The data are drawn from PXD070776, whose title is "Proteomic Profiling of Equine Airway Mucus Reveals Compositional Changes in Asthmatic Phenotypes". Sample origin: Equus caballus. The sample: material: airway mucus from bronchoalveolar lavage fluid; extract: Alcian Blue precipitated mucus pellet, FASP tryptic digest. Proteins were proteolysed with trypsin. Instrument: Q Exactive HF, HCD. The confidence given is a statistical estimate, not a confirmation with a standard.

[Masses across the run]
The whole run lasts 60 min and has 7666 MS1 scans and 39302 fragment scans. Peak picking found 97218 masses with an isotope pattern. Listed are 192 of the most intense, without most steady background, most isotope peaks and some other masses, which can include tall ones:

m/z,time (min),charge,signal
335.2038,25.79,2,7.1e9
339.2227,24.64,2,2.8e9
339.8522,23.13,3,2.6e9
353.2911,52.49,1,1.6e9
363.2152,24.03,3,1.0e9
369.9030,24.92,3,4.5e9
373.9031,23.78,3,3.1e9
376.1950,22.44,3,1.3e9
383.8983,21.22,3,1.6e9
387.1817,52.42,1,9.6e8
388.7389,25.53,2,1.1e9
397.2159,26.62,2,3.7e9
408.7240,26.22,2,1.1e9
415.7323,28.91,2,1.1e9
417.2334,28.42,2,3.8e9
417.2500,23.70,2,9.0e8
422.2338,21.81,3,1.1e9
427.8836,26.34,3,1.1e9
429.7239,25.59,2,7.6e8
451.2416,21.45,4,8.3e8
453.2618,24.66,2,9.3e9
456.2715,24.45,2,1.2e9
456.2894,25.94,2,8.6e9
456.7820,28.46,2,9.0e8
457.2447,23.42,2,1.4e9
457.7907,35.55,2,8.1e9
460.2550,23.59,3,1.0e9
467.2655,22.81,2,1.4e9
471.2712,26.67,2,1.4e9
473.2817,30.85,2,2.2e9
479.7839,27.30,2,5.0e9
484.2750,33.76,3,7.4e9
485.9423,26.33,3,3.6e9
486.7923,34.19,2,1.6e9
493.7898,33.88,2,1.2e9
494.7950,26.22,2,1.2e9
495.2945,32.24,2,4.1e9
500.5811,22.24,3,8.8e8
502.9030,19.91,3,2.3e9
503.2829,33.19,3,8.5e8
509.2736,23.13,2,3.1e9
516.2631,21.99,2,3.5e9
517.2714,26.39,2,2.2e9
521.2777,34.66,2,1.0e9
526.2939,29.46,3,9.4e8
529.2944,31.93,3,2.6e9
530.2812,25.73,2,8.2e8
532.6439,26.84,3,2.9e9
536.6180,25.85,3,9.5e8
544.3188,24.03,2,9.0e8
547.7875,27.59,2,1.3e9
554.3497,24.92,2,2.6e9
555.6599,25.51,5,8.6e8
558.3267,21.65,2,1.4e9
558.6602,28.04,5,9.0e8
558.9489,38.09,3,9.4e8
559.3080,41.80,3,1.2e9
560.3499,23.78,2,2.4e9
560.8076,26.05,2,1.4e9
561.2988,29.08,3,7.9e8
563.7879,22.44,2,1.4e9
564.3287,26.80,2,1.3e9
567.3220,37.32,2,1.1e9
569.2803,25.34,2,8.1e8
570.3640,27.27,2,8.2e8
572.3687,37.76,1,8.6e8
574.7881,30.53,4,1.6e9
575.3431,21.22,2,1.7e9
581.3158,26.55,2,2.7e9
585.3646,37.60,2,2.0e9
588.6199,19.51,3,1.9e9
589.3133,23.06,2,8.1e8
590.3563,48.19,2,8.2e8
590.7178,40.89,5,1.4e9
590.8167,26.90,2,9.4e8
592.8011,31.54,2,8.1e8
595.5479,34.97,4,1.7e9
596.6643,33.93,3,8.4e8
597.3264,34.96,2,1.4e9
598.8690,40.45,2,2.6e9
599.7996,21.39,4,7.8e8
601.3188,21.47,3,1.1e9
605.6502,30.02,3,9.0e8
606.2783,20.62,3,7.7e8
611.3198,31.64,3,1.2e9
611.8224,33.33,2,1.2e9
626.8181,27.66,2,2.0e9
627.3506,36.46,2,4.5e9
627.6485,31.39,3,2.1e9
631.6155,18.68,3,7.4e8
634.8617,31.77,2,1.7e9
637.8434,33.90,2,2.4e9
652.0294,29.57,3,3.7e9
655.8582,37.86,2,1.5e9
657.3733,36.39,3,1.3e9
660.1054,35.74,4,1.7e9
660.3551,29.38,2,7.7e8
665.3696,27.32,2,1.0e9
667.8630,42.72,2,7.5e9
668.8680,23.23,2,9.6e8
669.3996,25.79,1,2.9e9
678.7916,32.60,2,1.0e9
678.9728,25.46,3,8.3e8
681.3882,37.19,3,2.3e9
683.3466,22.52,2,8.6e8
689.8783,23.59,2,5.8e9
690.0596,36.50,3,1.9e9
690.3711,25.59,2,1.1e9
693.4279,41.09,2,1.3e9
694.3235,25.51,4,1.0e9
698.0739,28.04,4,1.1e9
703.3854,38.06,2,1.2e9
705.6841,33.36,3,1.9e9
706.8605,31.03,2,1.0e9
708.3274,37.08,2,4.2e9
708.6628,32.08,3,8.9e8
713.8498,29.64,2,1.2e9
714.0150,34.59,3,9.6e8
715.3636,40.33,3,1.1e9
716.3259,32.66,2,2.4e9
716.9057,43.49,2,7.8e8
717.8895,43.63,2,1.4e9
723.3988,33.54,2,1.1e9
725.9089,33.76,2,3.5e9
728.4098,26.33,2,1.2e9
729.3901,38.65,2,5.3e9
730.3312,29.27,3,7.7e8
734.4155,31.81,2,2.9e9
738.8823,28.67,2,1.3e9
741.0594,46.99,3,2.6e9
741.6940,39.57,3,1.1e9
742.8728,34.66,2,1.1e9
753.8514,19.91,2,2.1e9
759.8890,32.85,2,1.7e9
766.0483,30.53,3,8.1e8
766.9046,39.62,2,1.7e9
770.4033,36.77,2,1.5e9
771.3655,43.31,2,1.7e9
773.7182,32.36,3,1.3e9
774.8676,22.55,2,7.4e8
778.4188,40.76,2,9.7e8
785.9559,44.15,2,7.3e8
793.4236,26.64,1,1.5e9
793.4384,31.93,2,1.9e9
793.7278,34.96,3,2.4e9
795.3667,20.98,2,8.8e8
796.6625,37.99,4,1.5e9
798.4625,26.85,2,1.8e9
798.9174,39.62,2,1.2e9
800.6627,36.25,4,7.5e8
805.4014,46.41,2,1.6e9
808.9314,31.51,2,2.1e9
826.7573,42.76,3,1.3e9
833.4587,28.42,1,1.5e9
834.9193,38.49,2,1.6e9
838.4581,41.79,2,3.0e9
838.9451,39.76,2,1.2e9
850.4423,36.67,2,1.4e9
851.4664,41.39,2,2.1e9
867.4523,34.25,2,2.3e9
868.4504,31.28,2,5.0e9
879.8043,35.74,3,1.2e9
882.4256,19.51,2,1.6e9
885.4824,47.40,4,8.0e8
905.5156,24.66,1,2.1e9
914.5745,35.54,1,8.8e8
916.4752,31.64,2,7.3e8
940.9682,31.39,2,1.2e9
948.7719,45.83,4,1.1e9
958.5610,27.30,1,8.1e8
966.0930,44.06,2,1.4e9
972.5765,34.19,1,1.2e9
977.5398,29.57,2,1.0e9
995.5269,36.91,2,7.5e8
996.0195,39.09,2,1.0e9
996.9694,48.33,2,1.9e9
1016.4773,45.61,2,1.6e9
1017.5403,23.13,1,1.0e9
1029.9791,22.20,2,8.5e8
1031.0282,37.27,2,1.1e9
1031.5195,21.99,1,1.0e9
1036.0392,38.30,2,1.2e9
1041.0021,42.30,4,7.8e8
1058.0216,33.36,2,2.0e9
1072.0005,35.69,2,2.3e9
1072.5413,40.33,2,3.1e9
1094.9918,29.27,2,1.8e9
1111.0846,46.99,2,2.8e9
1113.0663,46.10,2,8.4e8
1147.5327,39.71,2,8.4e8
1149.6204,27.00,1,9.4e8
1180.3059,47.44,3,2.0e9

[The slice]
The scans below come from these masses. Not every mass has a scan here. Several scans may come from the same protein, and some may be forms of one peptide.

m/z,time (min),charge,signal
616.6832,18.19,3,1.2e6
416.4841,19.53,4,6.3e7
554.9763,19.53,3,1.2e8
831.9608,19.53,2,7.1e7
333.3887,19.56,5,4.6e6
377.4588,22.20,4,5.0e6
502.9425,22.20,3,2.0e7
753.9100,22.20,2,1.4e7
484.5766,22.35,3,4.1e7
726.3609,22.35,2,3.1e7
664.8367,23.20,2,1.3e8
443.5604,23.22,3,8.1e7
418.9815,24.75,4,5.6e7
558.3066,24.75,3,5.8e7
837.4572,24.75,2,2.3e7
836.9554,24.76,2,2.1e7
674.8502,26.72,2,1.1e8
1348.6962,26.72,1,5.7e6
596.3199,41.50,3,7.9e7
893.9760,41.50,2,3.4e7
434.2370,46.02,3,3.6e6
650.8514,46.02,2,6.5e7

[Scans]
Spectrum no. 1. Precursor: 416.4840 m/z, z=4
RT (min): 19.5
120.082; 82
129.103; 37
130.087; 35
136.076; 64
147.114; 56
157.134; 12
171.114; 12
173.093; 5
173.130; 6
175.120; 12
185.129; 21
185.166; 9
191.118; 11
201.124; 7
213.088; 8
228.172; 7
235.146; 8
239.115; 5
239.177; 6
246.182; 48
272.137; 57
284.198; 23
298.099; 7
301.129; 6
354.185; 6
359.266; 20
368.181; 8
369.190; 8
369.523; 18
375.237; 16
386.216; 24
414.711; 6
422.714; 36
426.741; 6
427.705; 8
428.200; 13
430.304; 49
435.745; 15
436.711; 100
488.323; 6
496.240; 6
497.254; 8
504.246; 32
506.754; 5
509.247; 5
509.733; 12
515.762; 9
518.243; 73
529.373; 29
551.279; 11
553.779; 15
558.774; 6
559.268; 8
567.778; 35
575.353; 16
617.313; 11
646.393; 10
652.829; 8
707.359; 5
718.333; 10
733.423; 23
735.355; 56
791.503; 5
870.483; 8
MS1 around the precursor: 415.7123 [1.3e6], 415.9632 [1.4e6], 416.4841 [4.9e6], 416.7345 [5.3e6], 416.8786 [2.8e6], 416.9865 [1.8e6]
Peptide candidates:
  RDPQTHHYVVALVK - confident
Source protein: Transferrin (TF, F6PKE1)
Fragment annotation: [(147.114, "y1"), (246.182, "y2"), (359.266, "y3"), (430.304, "y4"), (529.373, "y5"), (791.503, "y7"), (272.137, "b2"), (369.190, "b3"), (497.254, "b4"), (735.355, "b6"), (368.181, "b6^2"), (436.711, "b7^2"), (518.243, "b8^2"), (567.778, "b9^2"), (617.313, "b10^2"), (652.829, "b11^2"), (129.103, "y1-H2O"), (130.087, "y1-NH3"), (228.172, "y2-H2O"), (718.333, "b6-NH3"), (427.705, "b7-H2O^2"), (428.200, "b7-NH3^2"), (509.733, "b8-NH3^2"), (558.774, "b9-H2O^2"), (559.268, "b9-NH3^2"), (707.359, "a6"), (157.134, "int(AL-CO)"), (171.114, "int(VA)"), (185.129, "int(AL)"), (213.088, "int(DP)"), (239.115, "int(TH)"), (284.198, "int(VAL)"), (301.129, "int(HY)"), (136.076, "immonium Y")]

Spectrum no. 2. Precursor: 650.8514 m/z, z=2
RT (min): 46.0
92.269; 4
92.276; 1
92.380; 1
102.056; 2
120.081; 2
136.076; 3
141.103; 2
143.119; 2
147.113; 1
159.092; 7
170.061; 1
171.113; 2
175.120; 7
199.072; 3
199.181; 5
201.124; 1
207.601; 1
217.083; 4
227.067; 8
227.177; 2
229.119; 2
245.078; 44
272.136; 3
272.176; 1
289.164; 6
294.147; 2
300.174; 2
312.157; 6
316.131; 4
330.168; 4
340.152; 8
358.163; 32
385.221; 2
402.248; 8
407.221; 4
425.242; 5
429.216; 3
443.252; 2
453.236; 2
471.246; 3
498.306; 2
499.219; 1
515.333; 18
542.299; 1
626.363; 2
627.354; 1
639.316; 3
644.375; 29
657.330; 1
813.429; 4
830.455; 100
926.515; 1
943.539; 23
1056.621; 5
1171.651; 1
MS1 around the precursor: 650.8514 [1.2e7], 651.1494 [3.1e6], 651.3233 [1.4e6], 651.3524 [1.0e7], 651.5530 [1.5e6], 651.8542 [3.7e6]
Peptide candidates:
  EDLIWELLNR - confident
Source protein: Transferrin (TF, F6PKE1)
Fragment annotation: [(175.120, "y1"), (289.164, "y2"), (402.248, "y3"), (515.333, "y4"), (644.375, "y5"), (830.455, "y6"), (943.539, "y7"), (1056.621, "y8"), (1171.651, "y9"), (245.078, "b2"), (358.163, "b3"), (471.246, "b4"), (657.330, "b5"), (272.136, "y2-NH3"), (385.221, "y3-NH3"), (498.306, "y4-NH3"), (626.363, "y5-H2O"), (627.354, "y5-NH3"), (813.429, "y6-NH3"), (407.221, "y6-NH3^2"), (926.515, "y7-NH3"), (227.067, "b2-H2O"), (340.152, "b3-H2O"), (453.236, "b4-H2O"), (639.316, "b5-H2O"), (102.056, "a1"), (217.083, "a2"), (330.168, "a3"), (443.252, "a4"), (199.181, "int(LI-CO)"), (201.124, "int(DL-CO)"), (227.177, "int(LI)"), (229.119, "int(DL)"), (272.176, "int(IW-CO)"), (300.174, "int(IW)"), (316.131, "int(WE)"), (429.216, "int(IWE)"), (542.299, "int(LIWE)"), (159.092, "immonium W")]

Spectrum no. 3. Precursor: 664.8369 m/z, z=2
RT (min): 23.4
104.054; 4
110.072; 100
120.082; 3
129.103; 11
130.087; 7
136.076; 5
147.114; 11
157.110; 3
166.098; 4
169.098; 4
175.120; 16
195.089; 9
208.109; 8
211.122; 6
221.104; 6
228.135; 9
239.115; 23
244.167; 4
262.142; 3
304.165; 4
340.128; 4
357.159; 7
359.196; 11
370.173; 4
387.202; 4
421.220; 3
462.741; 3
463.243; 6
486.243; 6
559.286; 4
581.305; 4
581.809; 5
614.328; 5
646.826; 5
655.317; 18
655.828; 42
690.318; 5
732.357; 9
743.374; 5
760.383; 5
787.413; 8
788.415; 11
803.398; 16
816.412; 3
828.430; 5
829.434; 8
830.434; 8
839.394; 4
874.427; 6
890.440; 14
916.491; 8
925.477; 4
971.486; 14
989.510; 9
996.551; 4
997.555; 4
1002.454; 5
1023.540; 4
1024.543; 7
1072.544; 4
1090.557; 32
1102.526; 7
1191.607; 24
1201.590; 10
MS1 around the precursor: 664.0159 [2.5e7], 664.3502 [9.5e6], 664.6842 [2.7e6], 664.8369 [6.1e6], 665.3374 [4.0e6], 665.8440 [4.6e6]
Peptide candidates:
  HTTVFENLPDR - confident
Source protein: Transferrin (TF, F6PKE1)
Fragment annotation: [(175.120, "y1"), (387.202, "y3"), (614.328, "y5"), (743.374, "y6"), (890.440, "y7"), (989.510, "y8"), (1090.557, "y9"), (1191.607, "y10"), (239.115, "b2"), (157.110, "y1-H2O"), (370.173, "y3-NH3"), (1072.544, "y9-H2O"), (221.104, "b2-H2O"), (421.220, "b4-H2O"), (211.122, "a2"), (655.828, "prec-H2O^2"), (228.135, "int(NL)"), (110.072, "immonium H"), (120.082, "immonium F")]
Probably mixed in: RPIAFSDHVHPVC(+57.02)LPDK [z=3] - y1 147.114, y2 262.142, y3 359.196, b7 787.413, y7 828.430, b9 1023.540

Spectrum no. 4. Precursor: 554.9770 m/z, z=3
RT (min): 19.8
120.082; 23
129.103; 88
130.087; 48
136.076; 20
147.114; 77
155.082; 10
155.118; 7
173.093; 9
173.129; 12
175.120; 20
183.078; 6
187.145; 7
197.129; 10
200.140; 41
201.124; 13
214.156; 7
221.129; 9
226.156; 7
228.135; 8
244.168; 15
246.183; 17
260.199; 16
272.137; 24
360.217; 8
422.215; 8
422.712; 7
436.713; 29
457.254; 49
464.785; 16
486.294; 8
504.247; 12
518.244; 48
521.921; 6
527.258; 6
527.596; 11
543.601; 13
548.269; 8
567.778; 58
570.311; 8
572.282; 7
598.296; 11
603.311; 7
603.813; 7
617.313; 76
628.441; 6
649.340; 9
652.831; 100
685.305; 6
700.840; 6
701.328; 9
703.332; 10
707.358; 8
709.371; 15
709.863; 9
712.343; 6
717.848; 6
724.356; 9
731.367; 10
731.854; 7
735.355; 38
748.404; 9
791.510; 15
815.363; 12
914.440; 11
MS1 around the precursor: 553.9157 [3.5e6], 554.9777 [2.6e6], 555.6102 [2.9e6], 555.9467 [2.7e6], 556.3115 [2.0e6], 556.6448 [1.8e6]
The same neutral mass as scan 1, at another charge and at about the same time. The peaks in common include scan 1's b7^2, b8^2, b9^2, b10^2, b11^2, y1, y2 and y7.
Peptide candidates:
  RDPQTHHYVVALVK - confident
Source protein: Transferrin (TF, F6PKE1)
Fragment annotation: [(147.114, "y1"), (246.183, "y2"), (628.441, "y6"), (791.510, "y7"), (464.785, "y8^2"), (272.137, "b2"), (598.296, "b5"), (735.355, "b6"), (436.713, "b7^2"), (518.244, "b8^2"), (567.778, "b9^2"), (617.313, "b10^2"), (652.831, "b11^2"), (709.371, "b12^2"), (129.103, "y1-H2O"), (130.087, "y1-NH3"), (707.358, "a6"), (136.076, "immonium Y")]

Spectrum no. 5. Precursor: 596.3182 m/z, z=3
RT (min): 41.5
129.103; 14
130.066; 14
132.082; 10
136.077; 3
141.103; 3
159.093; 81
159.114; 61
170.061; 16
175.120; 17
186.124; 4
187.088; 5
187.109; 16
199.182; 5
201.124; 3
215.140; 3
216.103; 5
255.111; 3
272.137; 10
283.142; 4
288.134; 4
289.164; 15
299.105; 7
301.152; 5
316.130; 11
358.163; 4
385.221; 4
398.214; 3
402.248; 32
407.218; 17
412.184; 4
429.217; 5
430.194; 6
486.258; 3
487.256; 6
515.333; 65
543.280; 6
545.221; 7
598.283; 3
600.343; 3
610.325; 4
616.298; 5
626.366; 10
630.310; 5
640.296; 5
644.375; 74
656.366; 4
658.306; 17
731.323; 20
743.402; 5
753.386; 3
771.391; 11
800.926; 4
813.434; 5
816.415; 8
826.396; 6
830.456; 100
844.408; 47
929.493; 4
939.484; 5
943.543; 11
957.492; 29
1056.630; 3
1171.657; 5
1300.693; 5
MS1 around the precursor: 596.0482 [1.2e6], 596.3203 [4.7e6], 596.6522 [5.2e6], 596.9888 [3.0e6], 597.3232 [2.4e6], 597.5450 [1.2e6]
Against scan 2, this peptide measures about 486.24 Da heavier. The peaks in common include that scan's y2, y3, y4, y5, y6, y7, y8 and y9. Moved by the same mass: scan 2's b2 to 731.323 (b7 here), b3 to 844.408 (b8 here), b4 to 957.492 (b9 here).
Peptide candidates:
  SVDGKEDLIWELLNR - confident
Source protein: Transferrin (TF, F6PKE1)
Fragment annotation: [(175.120, "y1"), (289.164, "y2"), (402.248, "y3"), (515.333, "y4"), (644.375, "y5"), (830.456, "y6"), (943.543, "y7"), (1056.630, "y8"), (1171.657, "y9"), (1300.693, "y10"), (743.402, "y12^2"), (800.926, "y13^2"), (187.109, "b2"), (487.256, "b5"), (616.298, "b6"), (731.323, "b7"), (844.408, "b8"), (957.492, "b9"), (272.137, "y2-NH3"), (385.221, "y3-NH3"), (626.366, "y5-H2O"), (813.434, "y6-NH3"), (407.218, "y6-NH3^2"), (598.283, "b6-H2O"), (826.396, "b8-H2O"), (939.484, "b9-H2O"), (159.114, "a2"), (816.415, "a8"), (929.493, "a9"), (186.124, "int(GK)"), (288.134, "int(WE-CO)"), (301.152, "int(DGK)"), (316.130, "int(WE)"), (358.163, "int(EDL)"), (429.217, "int(IWE)"), (430.194, "int(DGKE)"), (486.258, "int(KEDL)"), (159.093, "immonium W")]

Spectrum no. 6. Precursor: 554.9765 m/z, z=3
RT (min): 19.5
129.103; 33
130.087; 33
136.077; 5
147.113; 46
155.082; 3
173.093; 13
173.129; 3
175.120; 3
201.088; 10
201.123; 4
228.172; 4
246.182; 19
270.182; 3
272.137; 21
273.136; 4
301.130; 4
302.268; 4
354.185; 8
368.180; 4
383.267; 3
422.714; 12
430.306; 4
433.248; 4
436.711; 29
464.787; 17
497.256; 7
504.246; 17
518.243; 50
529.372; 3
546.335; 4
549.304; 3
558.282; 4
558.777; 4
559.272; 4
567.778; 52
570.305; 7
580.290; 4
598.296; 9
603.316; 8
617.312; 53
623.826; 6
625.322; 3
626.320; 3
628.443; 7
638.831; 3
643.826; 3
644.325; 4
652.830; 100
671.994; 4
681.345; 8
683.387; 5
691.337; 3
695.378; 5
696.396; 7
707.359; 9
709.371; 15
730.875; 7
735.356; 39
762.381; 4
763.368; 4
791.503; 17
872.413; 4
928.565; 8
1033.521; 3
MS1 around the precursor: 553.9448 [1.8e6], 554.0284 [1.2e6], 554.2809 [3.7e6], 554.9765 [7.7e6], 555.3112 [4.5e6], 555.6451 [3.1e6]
Same neutral mass as scan 1, in a different charge state and at about the same time. Shared peaks include scan 1's b9^2, b10^2, b11^2, y1, y2, y4, y5 and y7.
Peptide candidates:
  RDPQTHHYVVALVK - confident
Source protein: Transferrin (TF, F6PKE1)
Fragment annotation: [(147.113, "y1"), (246.182, "y2"), (430.306, "y4"), (529.372, "y5"), (628.443, "y6"), (791.503, "y7"), (928.565, "y8"), (464.787, "y8^2"), (696.396, "y12^2"), (272.137, "b2"), (598.296, "b5"), (735.356, "b6"), (368.180, "b6^2"), (872.413, "b7"), (436.711, "b7^2"), (518.243, "b8^2"), (567.778, "b9^2"), (617.312, "b10^2"), (652.830, "b11^2"), (709.371, "b12^2"), (129.103, "y1-H2O"), (130.087, "y1-NH3"), (228.172, "y2-H2O"), (580.290, "b5-H2O"), (558.777, "b9-H2O^2"), (643.826, "b11-H2O^2"), (570.305, "a5"), (707.359, "a6"), (549.304, "prec-NH3^3"), (270.182, "int(VVA)"), (273.136, "int(HY-CO)"), (301.130, "int(HY)"), (383.267, "int(VVAL)"), (433.248, "int(YVVA)"), (136.077, "immonium Y"), (644.325, "b11-H2O^2 13C")]

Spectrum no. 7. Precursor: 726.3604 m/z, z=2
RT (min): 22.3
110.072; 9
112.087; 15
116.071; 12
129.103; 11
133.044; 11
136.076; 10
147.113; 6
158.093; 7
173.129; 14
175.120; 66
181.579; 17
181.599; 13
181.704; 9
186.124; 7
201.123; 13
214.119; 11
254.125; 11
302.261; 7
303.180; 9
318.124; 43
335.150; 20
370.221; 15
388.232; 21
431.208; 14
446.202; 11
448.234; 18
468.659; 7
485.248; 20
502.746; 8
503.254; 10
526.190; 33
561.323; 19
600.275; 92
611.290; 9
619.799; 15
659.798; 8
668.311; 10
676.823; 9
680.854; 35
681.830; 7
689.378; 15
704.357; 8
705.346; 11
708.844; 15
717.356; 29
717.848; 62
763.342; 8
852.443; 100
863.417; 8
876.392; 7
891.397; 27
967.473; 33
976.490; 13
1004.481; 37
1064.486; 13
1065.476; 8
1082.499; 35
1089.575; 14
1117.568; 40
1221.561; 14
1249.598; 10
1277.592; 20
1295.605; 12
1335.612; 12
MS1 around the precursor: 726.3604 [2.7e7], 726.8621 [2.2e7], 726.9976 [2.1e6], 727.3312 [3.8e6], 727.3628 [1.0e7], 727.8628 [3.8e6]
Peptide candidates:
  VNRDDYQLLC(+57.02)R - confident
Source protein: Transferrin (TF, F6PKE1)
Fragment annotation: [(175.120, "y1"), (335.150, "y2"), (448.234, "y3"), (561.323, "y4"), (689.378, "y5"), (852.443, "y6"), (967.473, "y7"), (1082.499, "y8"), (619.799, "y9^2"), (676.823, "y10^2"), (214.119, "b2"), (370.221, "b3"), (485.248, "b4"), (600.275, "b5"), (763.342, "b6"), (891.397, "b7"), (446.202, "b7^2"), (1004.481, "b8"), (502.746, "b8^2"), (1117.568, "b9"), (1277.592, "b10"), (158.093, "y1-NH3"), (318.124, "y2-NH3"), (431.208, "y3-NH3"), (1064.486, "y8-H2O"), (1065.476, "y8-NH3"), (1221.561, "y9-NH3"), (611.290, "y9-NH3^2"), (1335.612, "y10-NH3"), (668.311, "y10-NH3^2"), (186.124, "a2"), (976.490, "a8"), (1089.575, "a9"), (1249.598, "a10"), (717.356, "prec-H2O^2"), (717.848, "prec-NH3^2"), (112.087, "immonium R-NH3"), (133.044, "immonium C(cam)"), (136.076, "immonium Y")]

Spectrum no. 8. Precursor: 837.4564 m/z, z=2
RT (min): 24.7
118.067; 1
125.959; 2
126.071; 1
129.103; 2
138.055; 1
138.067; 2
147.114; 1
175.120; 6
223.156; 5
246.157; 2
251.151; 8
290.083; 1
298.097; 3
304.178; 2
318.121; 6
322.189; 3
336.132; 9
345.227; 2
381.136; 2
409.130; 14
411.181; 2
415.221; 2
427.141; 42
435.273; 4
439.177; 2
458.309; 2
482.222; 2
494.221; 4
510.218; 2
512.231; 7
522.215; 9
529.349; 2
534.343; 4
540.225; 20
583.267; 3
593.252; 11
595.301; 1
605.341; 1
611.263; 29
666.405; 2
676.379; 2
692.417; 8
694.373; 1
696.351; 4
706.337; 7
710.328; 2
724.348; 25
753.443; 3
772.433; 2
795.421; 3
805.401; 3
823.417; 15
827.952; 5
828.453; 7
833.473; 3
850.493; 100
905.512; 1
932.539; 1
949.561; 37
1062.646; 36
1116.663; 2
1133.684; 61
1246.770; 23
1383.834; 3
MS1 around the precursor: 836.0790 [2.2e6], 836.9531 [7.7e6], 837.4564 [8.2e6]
Peptide candidates:
  EC(+57.02)HLALVPSHAIVAR as its M+1 isotope - confident
Source protein: Transferrin (TF, F6PKE1)
Fragment annotation: [(175.120, "y1"), (246.157, "y2"), (345.227, "y3"), (458.309, "y4"), (529.349, "y5"), (666.405, "y6"), (753.443, "y7"), (850.493, "y8"), (949.561, "y9"), (1062.646, "y10"), (1133.684, "y11"), (1246.770, "y12"), (1383.834, "y13"), (692.417, "y13^2"), (772.433, "y14^2"), (290.083, "b2"), (427.141, "b3"), (540.225, "b4"), (611.263, "b5"), (724.348, "b6"), (823.417, "b7"), (833.473, "y8-NH3"), (932.539, "y9-NH3"), (1116.663, "y11-NH3"), (409.130, "b3-H2O"), (522.215, "b4-H2O"), (593.252, "b5-H2O"), (706.337, "b6-H2O"), (805.401, "b7-H2O"), (512.231, "a4"), (583.267, "a5"), (696.351, "a6"), (795.421, "a7"), (827.952, "prec-H2O^2"), (223.156, "int(HL-CO)"), (251.151, "int(HL)"), (298.097, "int(C(+57.02)H)"), (322.189, "int(HLA)"), (411.181, "int(C(+57.02)HL)"), (435.273, "int(HLAL)"), (482.222, "int(C(+57.02)HLA)"), (605.341, "int(PSHAIV)"), (828.453, "prec-H2O^2 13C")]

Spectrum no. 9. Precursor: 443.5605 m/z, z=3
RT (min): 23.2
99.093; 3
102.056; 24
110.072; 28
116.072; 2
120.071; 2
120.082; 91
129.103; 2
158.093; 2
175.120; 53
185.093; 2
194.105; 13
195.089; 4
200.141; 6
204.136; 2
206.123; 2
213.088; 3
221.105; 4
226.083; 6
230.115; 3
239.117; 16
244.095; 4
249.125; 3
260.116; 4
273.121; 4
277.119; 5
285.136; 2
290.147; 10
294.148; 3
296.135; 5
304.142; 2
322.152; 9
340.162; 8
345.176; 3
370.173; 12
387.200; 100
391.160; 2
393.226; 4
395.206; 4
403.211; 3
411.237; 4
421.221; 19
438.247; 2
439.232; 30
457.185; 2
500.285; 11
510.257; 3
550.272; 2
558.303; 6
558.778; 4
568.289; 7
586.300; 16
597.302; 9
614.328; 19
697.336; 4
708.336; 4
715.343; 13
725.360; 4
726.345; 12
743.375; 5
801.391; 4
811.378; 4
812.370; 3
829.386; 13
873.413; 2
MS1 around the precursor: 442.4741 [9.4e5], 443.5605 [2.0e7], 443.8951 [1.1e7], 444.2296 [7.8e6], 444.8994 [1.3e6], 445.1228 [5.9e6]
Same neutral mass as scan 3, in a different charge state and at about the same time. Recurring here: that scan's b2, y1, y3, y5 and y6.
Peptide candidates:
  HTTVFENLPDR - confident
Source protein: Transferrin (TF, F6PKE1)
Fragment annotation: [(175.120, "y1"), (290.147, "y2"), (387.200, "y3"), (194.105, "y3^2"), (500.285, "y4"), (614.328, "y5"), (743.375, "y6"), (239.117, "b2"), (340.162, "b3"), (439.232, "b4"), (586.300, "b5"), (715.343, "b6"), (829.386, "b7"), (158.093, "y1-NH3"), (273.121, "y2-NH3"), (370.173, "y3-NH3"), (597.302, "y5-NH3"), (725.360, "y6-H2O"), (726.345, "y6-NH3"), (873.413, "y7-NH3"), (221.105, "b2-H2O"), (322.152, "b3-H2O"), (421.221, "b4-H2O"), (568.289, "b5-H2O"), (697.336, "b6-H2O"), (811.378, "b7-H2O"), (812.370, "b7-NH3"), (411.237, "a4"), (558.303, "a5"), (801.391, "a7"), (185.093, "int(PD-CO)"), (213.088, "int(PD)"), (226.083, "int(EN-H2O)"), (244.095, "int(EN)"), (249.125, "int(FE-CO)"), (277.119, "int(FE)"), (391.160, "int(FEN)"), (102.056, "immonium E"), (110.072, "immonium H"), (120.082, "immonium F")]

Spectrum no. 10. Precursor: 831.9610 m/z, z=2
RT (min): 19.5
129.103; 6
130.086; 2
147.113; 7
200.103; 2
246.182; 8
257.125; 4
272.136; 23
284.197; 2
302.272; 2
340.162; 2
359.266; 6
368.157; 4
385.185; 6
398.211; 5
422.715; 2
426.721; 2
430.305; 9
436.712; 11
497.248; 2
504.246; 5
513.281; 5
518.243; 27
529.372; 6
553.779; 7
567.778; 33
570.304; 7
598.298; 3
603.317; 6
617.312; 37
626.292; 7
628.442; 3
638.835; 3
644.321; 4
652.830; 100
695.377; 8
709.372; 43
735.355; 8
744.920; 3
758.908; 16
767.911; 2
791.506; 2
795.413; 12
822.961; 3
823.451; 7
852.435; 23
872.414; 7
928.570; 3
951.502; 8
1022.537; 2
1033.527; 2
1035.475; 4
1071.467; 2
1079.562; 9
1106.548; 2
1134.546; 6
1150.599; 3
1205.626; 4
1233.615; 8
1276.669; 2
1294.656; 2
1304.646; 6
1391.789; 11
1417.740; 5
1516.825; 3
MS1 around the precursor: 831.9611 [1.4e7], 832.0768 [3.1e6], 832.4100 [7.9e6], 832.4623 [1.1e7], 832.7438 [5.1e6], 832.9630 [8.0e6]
The same neutral mass as scan 6, at another charge and at about the same time. The peaks in common include scan 6's b12^2, y1, y2, y4, y5, y6, y7 and y8.
Peptide candidates:
  RDPQTHHYVVALVK - confident
Source protein: Transferrin (TF, F6PKE1)
Fragment annotation: [(147.113, "y1"), (246.182, "y2"), (359.266, "y3"), (430.305, "y4"), (529.372, "y5"), (628.442, "y6"), (791.506, "y7"), (928.570, "y8"), (1391.789, "y12"), (272.136, "b2"), (497.248, "b4"), (598.298, "b5"), (735.355, "b6"), (872.414, "b7"), (436.712, "b7^2"), (1035.475, "b8"), (518.243, "b8^2"), (1134.546, "b9"), (567.778, "b9^2"), (1233.615, "b10"), (617.312, "b10^2"), (1304.646, "b11"), (652.830, "b11^2"), (1417.740, "b12"), (709.372, "b12^2"), (758.908, "b13^2"), (129.103, "y1-H2O"), (130.086, "y1-NH3"), (644.321, "b11-NH3^2"), (570.304, "a5"), (1106.548, "a9"), (1205.626, "a10"), (822.961, "prec-H2O^2"), (823.451, "prec-NH3^2"), (284.197, "int(VAL)")]

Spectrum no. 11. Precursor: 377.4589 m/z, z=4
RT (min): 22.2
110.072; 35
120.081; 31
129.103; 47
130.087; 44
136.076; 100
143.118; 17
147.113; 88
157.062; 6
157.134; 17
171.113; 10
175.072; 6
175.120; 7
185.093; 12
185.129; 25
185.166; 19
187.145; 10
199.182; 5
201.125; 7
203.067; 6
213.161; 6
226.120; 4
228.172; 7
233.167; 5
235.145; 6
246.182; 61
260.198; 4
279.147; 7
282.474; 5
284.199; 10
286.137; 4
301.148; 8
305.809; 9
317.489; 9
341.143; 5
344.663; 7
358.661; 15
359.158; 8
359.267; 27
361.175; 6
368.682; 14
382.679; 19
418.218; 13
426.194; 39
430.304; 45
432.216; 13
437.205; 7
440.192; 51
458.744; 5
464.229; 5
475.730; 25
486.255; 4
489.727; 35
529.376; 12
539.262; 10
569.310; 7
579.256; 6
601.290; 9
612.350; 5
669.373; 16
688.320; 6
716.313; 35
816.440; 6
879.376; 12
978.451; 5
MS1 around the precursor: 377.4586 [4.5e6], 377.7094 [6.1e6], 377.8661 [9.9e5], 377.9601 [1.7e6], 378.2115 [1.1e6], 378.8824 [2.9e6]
Compared with scan 1, the neutral mass is about 156.10 Da lighter. Shared peaks include that scan's y1, y2, y3, y4 and y5. Moved by the same mass, divided by the ion's charge: that scan's b6 to 579.256 (b5 here), b7^2 to 358.661 (b6^2 here), b8^2 to 440.192 (b7^2 here), b9^2 to 489.727 (b8^2 here), b10^2 to 539.262 (b9^2 here).
Peptide candidates:
  DPQTHHYVVALVK - confident
Source protein: Transferrin (TF, F6PKE1)
Fragment annotation: [(147.113, "y1"), (246.182, "y2"), (359.267, "y3"), (430.304, "y4"), (529.376, "y5"), (341.143, "b3"), (579.256, "b5"), (716.313, "b6"), (358.661, "b6^2"), (879.376, "b7"), (440.192, "b7^2"), (978.451, "b8"), (489.727, "b8^2"), (539.262, "b9^2"), (129.103, "y1-H2O"), (130.087, "y1-NH3"), (228.172, "y2-H2O"), (185.093, "a2"), (688.320, "a6"), (143.118, "int(VA-CO)"), (157.134, "int(AL-CO)"), (171.113, "int(VA)"), (185.129, "int(AL)"), (185.166, "int(LV-CO)"), (213.161, "int(LV)"), (226.120, "int(PQ)"), (284.199, "int(VAL)"), (464.229, "int(PQTH)"), (601.290, "int(PQTHH)"), (110.072, "immonium H"), (136.076, "immonium Y")]

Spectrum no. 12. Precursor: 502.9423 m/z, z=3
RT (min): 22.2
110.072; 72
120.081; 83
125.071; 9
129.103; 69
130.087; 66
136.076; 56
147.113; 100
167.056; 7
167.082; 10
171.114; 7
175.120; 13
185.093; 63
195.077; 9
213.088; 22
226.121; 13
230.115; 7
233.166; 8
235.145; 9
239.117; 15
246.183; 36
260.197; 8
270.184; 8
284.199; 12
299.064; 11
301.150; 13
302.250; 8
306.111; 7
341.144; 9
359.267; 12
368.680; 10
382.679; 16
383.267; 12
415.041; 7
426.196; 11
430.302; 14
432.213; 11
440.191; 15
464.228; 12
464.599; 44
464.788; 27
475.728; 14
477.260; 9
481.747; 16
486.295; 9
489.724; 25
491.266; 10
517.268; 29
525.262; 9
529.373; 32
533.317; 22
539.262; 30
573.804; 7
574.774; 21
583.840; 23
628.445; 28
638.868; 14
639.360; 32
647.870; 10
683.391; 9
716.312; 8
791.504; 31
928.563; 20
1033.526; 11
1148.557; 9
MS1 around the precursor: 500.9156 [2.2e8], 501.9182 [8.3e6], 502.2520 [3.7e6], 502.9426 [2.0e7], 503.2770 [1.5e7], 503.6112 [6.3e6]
The same neutral mass as scan 11, in a different charge state and at about the same time. The peaks in common include scan 11's b7^2, b8^2, b9^2, y1, y2, y3, y4 and y5.
Peptide candidates:
  DPQTHHYVVALVK - confident
Source protein: Transferrin (TF, F6PKE1)
Fragment annotation: [(147.113, "y1"), (246.183, "y2"), (359.267, "y3"), (430.302, "y4"), (529.373, "y5"), (628.445, "y6"), (791.504, "y7"), (928.563, "y8"), (464.788, "y8^2"), (533.317, "y9^2"), (583.840, "y10^2"), (647.870, "y11^2"), (464.599, "y12^3"), (213.088, "b2"), (341.144, "b3"), (716.312, "b6"), (440.191, "b7^2"), (489.724, "b8^2"), (539.262, "b9^2"), (1148.557, "b10"), (574.774, "b10^2"), (129.103, "y1-H2O"), (130.087, "y1-NH3"), (638.868, "y11-H2O^2"), (639.360, "y11-NH3^2"), (195.077, "b2-H2O"), (185.093, "a2"), (171.114, "int(VA)"), (226.121, "int(PQ)"), (230.115, "int(QT)"), (239.117, "int(TH)"), (270.184, "int(VVA)"), (284.199, "int(VAL)"), (383.267, "int(VVAL)"), (464.228, "int(PQTH)"), (110.072, "immonium H"), (136.076, "immonium Y")]

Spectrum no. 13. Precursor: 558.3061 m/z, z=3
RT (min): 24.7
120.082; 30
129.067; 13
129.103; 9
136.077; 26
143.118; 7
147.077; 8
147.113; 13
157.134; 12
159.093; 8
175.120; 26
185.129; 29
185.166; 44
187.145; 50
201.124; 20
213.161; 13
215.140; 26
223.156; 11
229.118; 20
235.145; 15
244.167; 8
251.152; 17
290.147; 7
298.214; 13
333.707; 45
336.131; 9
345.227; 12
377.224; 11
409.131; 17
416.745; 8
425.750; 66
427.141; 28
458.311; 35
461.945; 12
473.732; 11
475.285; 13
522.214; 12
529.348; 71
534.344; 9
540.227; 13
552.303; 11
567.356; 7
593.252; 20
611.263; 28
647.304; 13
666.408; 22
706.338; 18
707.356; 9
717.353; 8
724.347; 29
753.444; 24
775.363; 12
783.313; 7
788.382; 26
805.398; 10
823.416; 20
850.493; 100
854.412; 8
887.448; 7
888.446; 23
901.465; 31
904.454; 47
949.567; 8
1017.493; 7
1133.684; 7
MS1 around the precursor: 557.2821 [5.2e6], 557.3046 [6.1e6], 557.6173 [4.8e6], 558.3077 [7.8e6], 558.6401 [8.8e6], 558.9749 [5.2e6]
Peptide candidates:
  EC(+57.02)HLALVPSHAIVAR - confident
Source protein: Transferrin (TF, F6PKE1)
Fragment annotation: [(175.120, "y1"), (345.227, "y3"), (458.311, "y4"), (529.348, "y5"), (666.408, "y6"), (333.707, "y6^2"), (753.444, "y7"), (377.224, "y7^2"), (850.493, "y8"), (425.750, "y8^2"), (949.567, "y9"), (475.285, "y9^2"), (1133.684, "y11"), (461.945, "y13^3"), (427.141, "b3"), (540.227, "b4"), (611.263, "b5"), (724.347, "b6"), (823.416, "b7"), (416.745, "y8-H2O^2"), (409.131, "b3-H2O"), (522.214, "b4-H2O"), (593.252, "b5-H2O"), (706.338, "b6-H2O"), (805.398, "b7-H2O"), (552.303, "prec-H2O^3"), (157.134, "int(LA-CO)"), (185.129, "int(LA)"), (185.166, "int(LV-CO)"), (213.161, "int(LV)"), (223.156, "int(HL-CO)"), (251.152, "int(HL)"), (298.214, "int(LAL)")]

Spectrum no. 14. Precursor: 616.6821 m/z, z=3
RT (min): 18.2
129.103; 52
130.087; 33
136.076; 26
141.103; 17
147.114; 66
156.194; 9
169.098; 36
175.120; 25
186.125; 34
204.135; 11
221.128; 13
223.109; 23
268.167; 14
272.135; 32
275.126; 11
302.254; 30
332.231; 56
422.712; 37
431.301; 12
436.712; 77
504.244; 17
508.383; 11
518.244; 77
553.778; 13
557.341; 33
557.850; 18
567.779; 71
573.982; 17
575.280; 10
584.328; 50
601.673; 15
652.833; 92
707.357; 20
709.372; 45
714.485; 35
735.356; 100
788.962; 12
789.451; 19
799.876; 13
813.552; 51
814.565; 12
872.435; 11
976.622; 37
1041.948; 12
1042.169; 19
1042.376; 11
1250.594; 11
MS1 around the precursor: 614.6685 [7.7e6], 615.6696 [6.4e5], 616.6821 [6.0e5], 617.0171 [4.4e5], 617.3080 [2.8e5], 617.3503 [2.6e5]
Against scan 4, this peptide measures about 185.12 Da heavier. Recurring here: scan 4's b2, b6, b7^2, b8^2, b9^2, b11^2, b12^2 and y1. Moved by the same mass, divided by the ion's charge: scan 4's y2 to 431.301 (y3 here), y6 to 813.552 (y7 here), y7 to 976.622 (y8 here), y8^2 to 557.341 (y9^2 here).
Peptide candidates:
  RDPQTHHYVVALVK(+57.02)K - likely
Source protein: Transferrin (TF, F6PKE1), if the peptide is right
Fragment annotation: [(147.114, "y1"), (332.231, "y2"), (431.301, "y3"), (714.485, "y6"), (813.552, "y7"), (976.622, "y8"), (557.341, "y9^2"), (788.962, "y13^2"), (272.135, "b2"), (735.356, "b6"), (436.712, "b7^2"), (518.244, "b8^2"), (567.779, "b9^2"), (652.833, "b11^2"), (709.372, "b12^2"), (129.103, "y1-H2O"), (130.087, "y1-NH3"), (707.357, "a6"), (275.126, "int(HH)"), (136.076, "immonium Y")]

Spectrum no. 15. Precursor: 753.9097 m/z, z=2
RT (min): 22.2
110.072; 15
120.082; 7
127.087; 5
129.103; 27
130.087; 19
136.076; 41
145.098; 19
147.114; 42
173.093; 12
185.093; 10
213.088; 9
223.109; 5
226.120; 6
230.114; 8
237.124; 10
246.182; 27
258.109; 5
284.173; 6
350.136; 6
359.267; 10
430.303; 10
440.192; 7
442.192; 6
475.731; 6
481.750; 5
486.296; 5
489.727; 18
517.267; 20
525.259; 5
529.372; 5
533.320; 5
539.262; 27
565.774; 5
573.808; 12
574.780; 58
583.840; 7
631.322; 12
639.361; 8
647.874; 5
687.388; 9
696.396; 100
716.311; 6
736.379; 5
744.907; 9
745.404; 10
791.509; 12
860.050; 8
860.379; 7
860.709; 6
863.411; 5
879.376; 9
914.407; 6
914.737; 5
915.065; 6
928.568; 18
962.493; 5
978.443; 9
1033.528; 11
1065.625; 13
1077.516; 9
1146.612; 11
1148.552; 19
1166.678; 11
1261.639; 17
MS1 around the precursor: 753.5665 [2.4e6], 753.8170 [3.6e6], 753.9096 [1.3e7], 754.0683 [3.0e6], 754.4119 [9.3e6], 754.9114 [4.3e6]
The same neutral mass as scan 12, at another charge and at about the same time. Recurring here: scan 12's y3, y4, y5, y7, y8, y9^2, y10^2 and y11^2.
Peptide candidates:
  DPQTHHYVVALVK - confident
Source protein: Transferrin (TF, F6PKE1)
Fragment annotation: [(147.114, "y1"), (246.182, "y2"), (359.267, "y3"), (430.303, "y4"), (529.372, "y5"), (791.509, "y7"), (928.568, "y8"), (1065.625, "y9"), (533.320, "y9^2"), (1166.678, "y10"), (583.840, "y10^2"), (647.874, "y11^2"), (696.396, "y12^2"), (213.088, "b2"), (442.192, "b4"), (716.311, "b6"), (879.376, "b7"), (440.192, "b7^2"), (978.443, "b8"), (489.727, "b8^2"), (1077.516, "b9"), (539.262, "b9^2"), (1148.552, "b10"), (574.780, "b10^2"), (1261.639, "b11"), (631.322, "b11^2"), (129.103, "y1-H2O"), (130.087, "y1-NH3"), (639.361, "y11-NH3^2"), (687.388, "y12-H2O^2"), (565.774, "b10-H2O^2"), (185.093, "a2"), (744.907, "prec-H2O^2"), (226.120, "int(PQ)"), (230.114, "int(QT)"), (110.072, "immonium H"), (136.076, "immonium Y"), (745.404, "prec-H2O^2 13C")]

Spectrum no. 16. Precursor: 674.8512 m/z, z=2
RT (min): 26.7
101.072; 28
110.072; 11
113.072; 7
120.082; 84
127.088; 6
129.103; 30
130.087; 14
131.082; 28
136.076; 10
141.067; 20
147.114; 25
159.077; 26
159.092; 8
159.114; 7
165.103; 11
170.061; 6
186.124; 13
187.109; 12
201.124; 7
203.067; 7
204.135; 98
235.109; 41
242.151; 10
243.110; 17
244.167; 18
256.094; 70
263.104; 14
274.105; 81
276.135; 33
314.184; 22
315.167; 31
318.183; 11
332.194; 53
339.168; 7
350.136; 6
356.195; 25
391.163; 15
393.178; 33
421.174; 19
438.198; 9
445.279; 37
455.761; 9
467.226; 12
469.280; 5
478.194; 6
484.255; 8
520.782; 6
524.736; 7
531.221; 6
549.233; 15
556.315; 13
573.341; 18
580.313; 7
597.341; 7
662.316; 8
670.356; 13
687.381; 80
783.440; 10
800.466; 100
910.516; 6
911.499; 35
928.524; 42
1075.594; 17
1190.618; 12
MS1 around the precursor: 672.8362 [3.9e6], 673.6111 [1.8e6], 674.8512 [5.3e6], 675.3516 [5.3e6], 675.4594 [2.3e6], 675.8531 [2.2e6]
Peptide candidates:
  ASDFQLNQLQGK - confident
Source protein: Transferrin (TF, F6PKE1)
Fragment annotation: [(147.114, "y1"), (204.135, "y2"), (332.194, "y3"), (445.279, "y4"), (573.341, "y5"), (687.381, "y6"), (800.466, "y7"), (928.524, "y8"), (1075.594, "y9"), (1190.618, "y10"), (159.077, "b2"), (274.105, "b3"), (421.174, "b4"), (549.233, "b5"), (662.316, "b6"), (129.103, "y1-H2O"), (130.087, "y1-NH3"), (186.124, "y2-H2O"), (187.109, "y2-NH3"), (314.184, "y3-H2O"), (315.167, "y3-NH3"), (556.315, "y5-NH3"), (670.356, "y6-NH3"), (783.440, "y7-NH3"), (911.499, "y8-NH3"), (141.067, "b2-H2O"), (256.094, "b3-H2O"), (531.221, "b5-H2O"), (131.082, "a2"), (393.178, "a4"), (203.067, "int(SD)"), (235.109, "int(DF-CO)"), (242.151, "int(QL)"), (243.110, "int(NQ)"), (263.104, "int(DF)"), (276.135, "int(FQ)"), (350.136, "int(SDF)"), (356.195, "int(QLN)"), (391.163, "int(DFQ)"), (469.280, "int(LNQL)"), (478.194, "int(SDFQ)"), (484.255, "int(QLNQ)"), (101.072, "immonium Q"), (120.082, "immonium F")]

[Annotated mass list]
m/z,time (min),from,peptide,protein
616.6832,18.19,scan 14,RDPQTHHYVVALVK(+57.02)K (uncertain),"Transferrin (F6PKE1), if the peptide is right"
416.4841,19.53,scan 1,RDPQTHHYVVALVK,Transferrin (F6PKE1)
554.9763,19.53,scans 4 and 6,RDPQTHHYVVALVK,Transferrin (F6PKE1)
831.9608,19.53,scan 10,RDPQTHHYVVALVK,Transferrin (F6PKE1)
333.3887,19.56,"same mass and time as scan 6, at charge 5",RDPQTHHYVVALVK,Transferrin (F6PKE1)
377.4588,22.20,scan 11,DPQTHHYVVALVK,Transferrin (F6PKE1)
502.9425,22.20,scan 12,DPQTHHYVVALVK,Transferrin (F6PKE1)
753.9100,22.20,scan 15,DPQTHHYVVALVK,Transferrin (F6PKE1)
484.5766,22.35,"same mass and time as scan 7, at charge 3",VNRDDYQLLC(+57.02)R,Transferrin (F6PKE1)
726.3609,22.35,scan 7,VNRDDYQLLC(+57.02)R,Transferrin (F6PKE1)
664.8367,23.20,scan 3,HTTVFENLPDR,Transferrin (F6PKE1)
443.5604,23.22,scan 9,HTTVFENLPDR,Transferrin (F6PKE1)
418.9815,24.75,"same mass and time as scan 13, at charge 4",EC(+57.02)HLALVPSHAIVAR,Transferrin (F6PKE1)
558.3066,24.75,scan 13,EC(+57.02)HLALVPSHAIVAR,Transferrin (F6PKE1)
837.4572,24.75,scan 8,EC(+57.02)HLALVPSHAIVAR as its M+1 isotope,Transferrin (F6PKE1)
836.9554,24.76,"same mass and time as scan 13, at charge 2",EC(+57.02)HLALVPSHAIVAR,Transferrin (F6PKE1)
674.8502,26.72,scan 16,ASDFQLNQLQGK,Transferrin (F6PKE1)
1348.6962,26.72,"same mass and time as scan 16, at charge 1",ASDFQLNQLQGK,Transferrin (F6PKE1)
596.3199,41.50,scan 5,SVDGKEDLIWELLNR,Transferrin (F6PKE1)
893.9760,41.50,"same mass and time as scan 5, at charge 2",SVDGKEDLIWELLNR,Transferrin (F6PKE1)
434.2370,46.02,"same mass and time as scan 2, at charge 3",EDLIWELLNR,Transferrin (F6PKE1)
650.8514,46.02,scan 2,EDLIWELLNR,Transferrin (F6PKE1)

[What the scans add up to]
- Scans 1, 2, 3, 4, 5, 6, 7, 8, 9, 10, 11, 12, 13, 15 and 16: 8 peptides of Transferrin (TF, F6PKE1). These scans cover residues 64-77, 79-90, 182-203 and 215-244 of its 656 residues. Scan 14 may belong here too.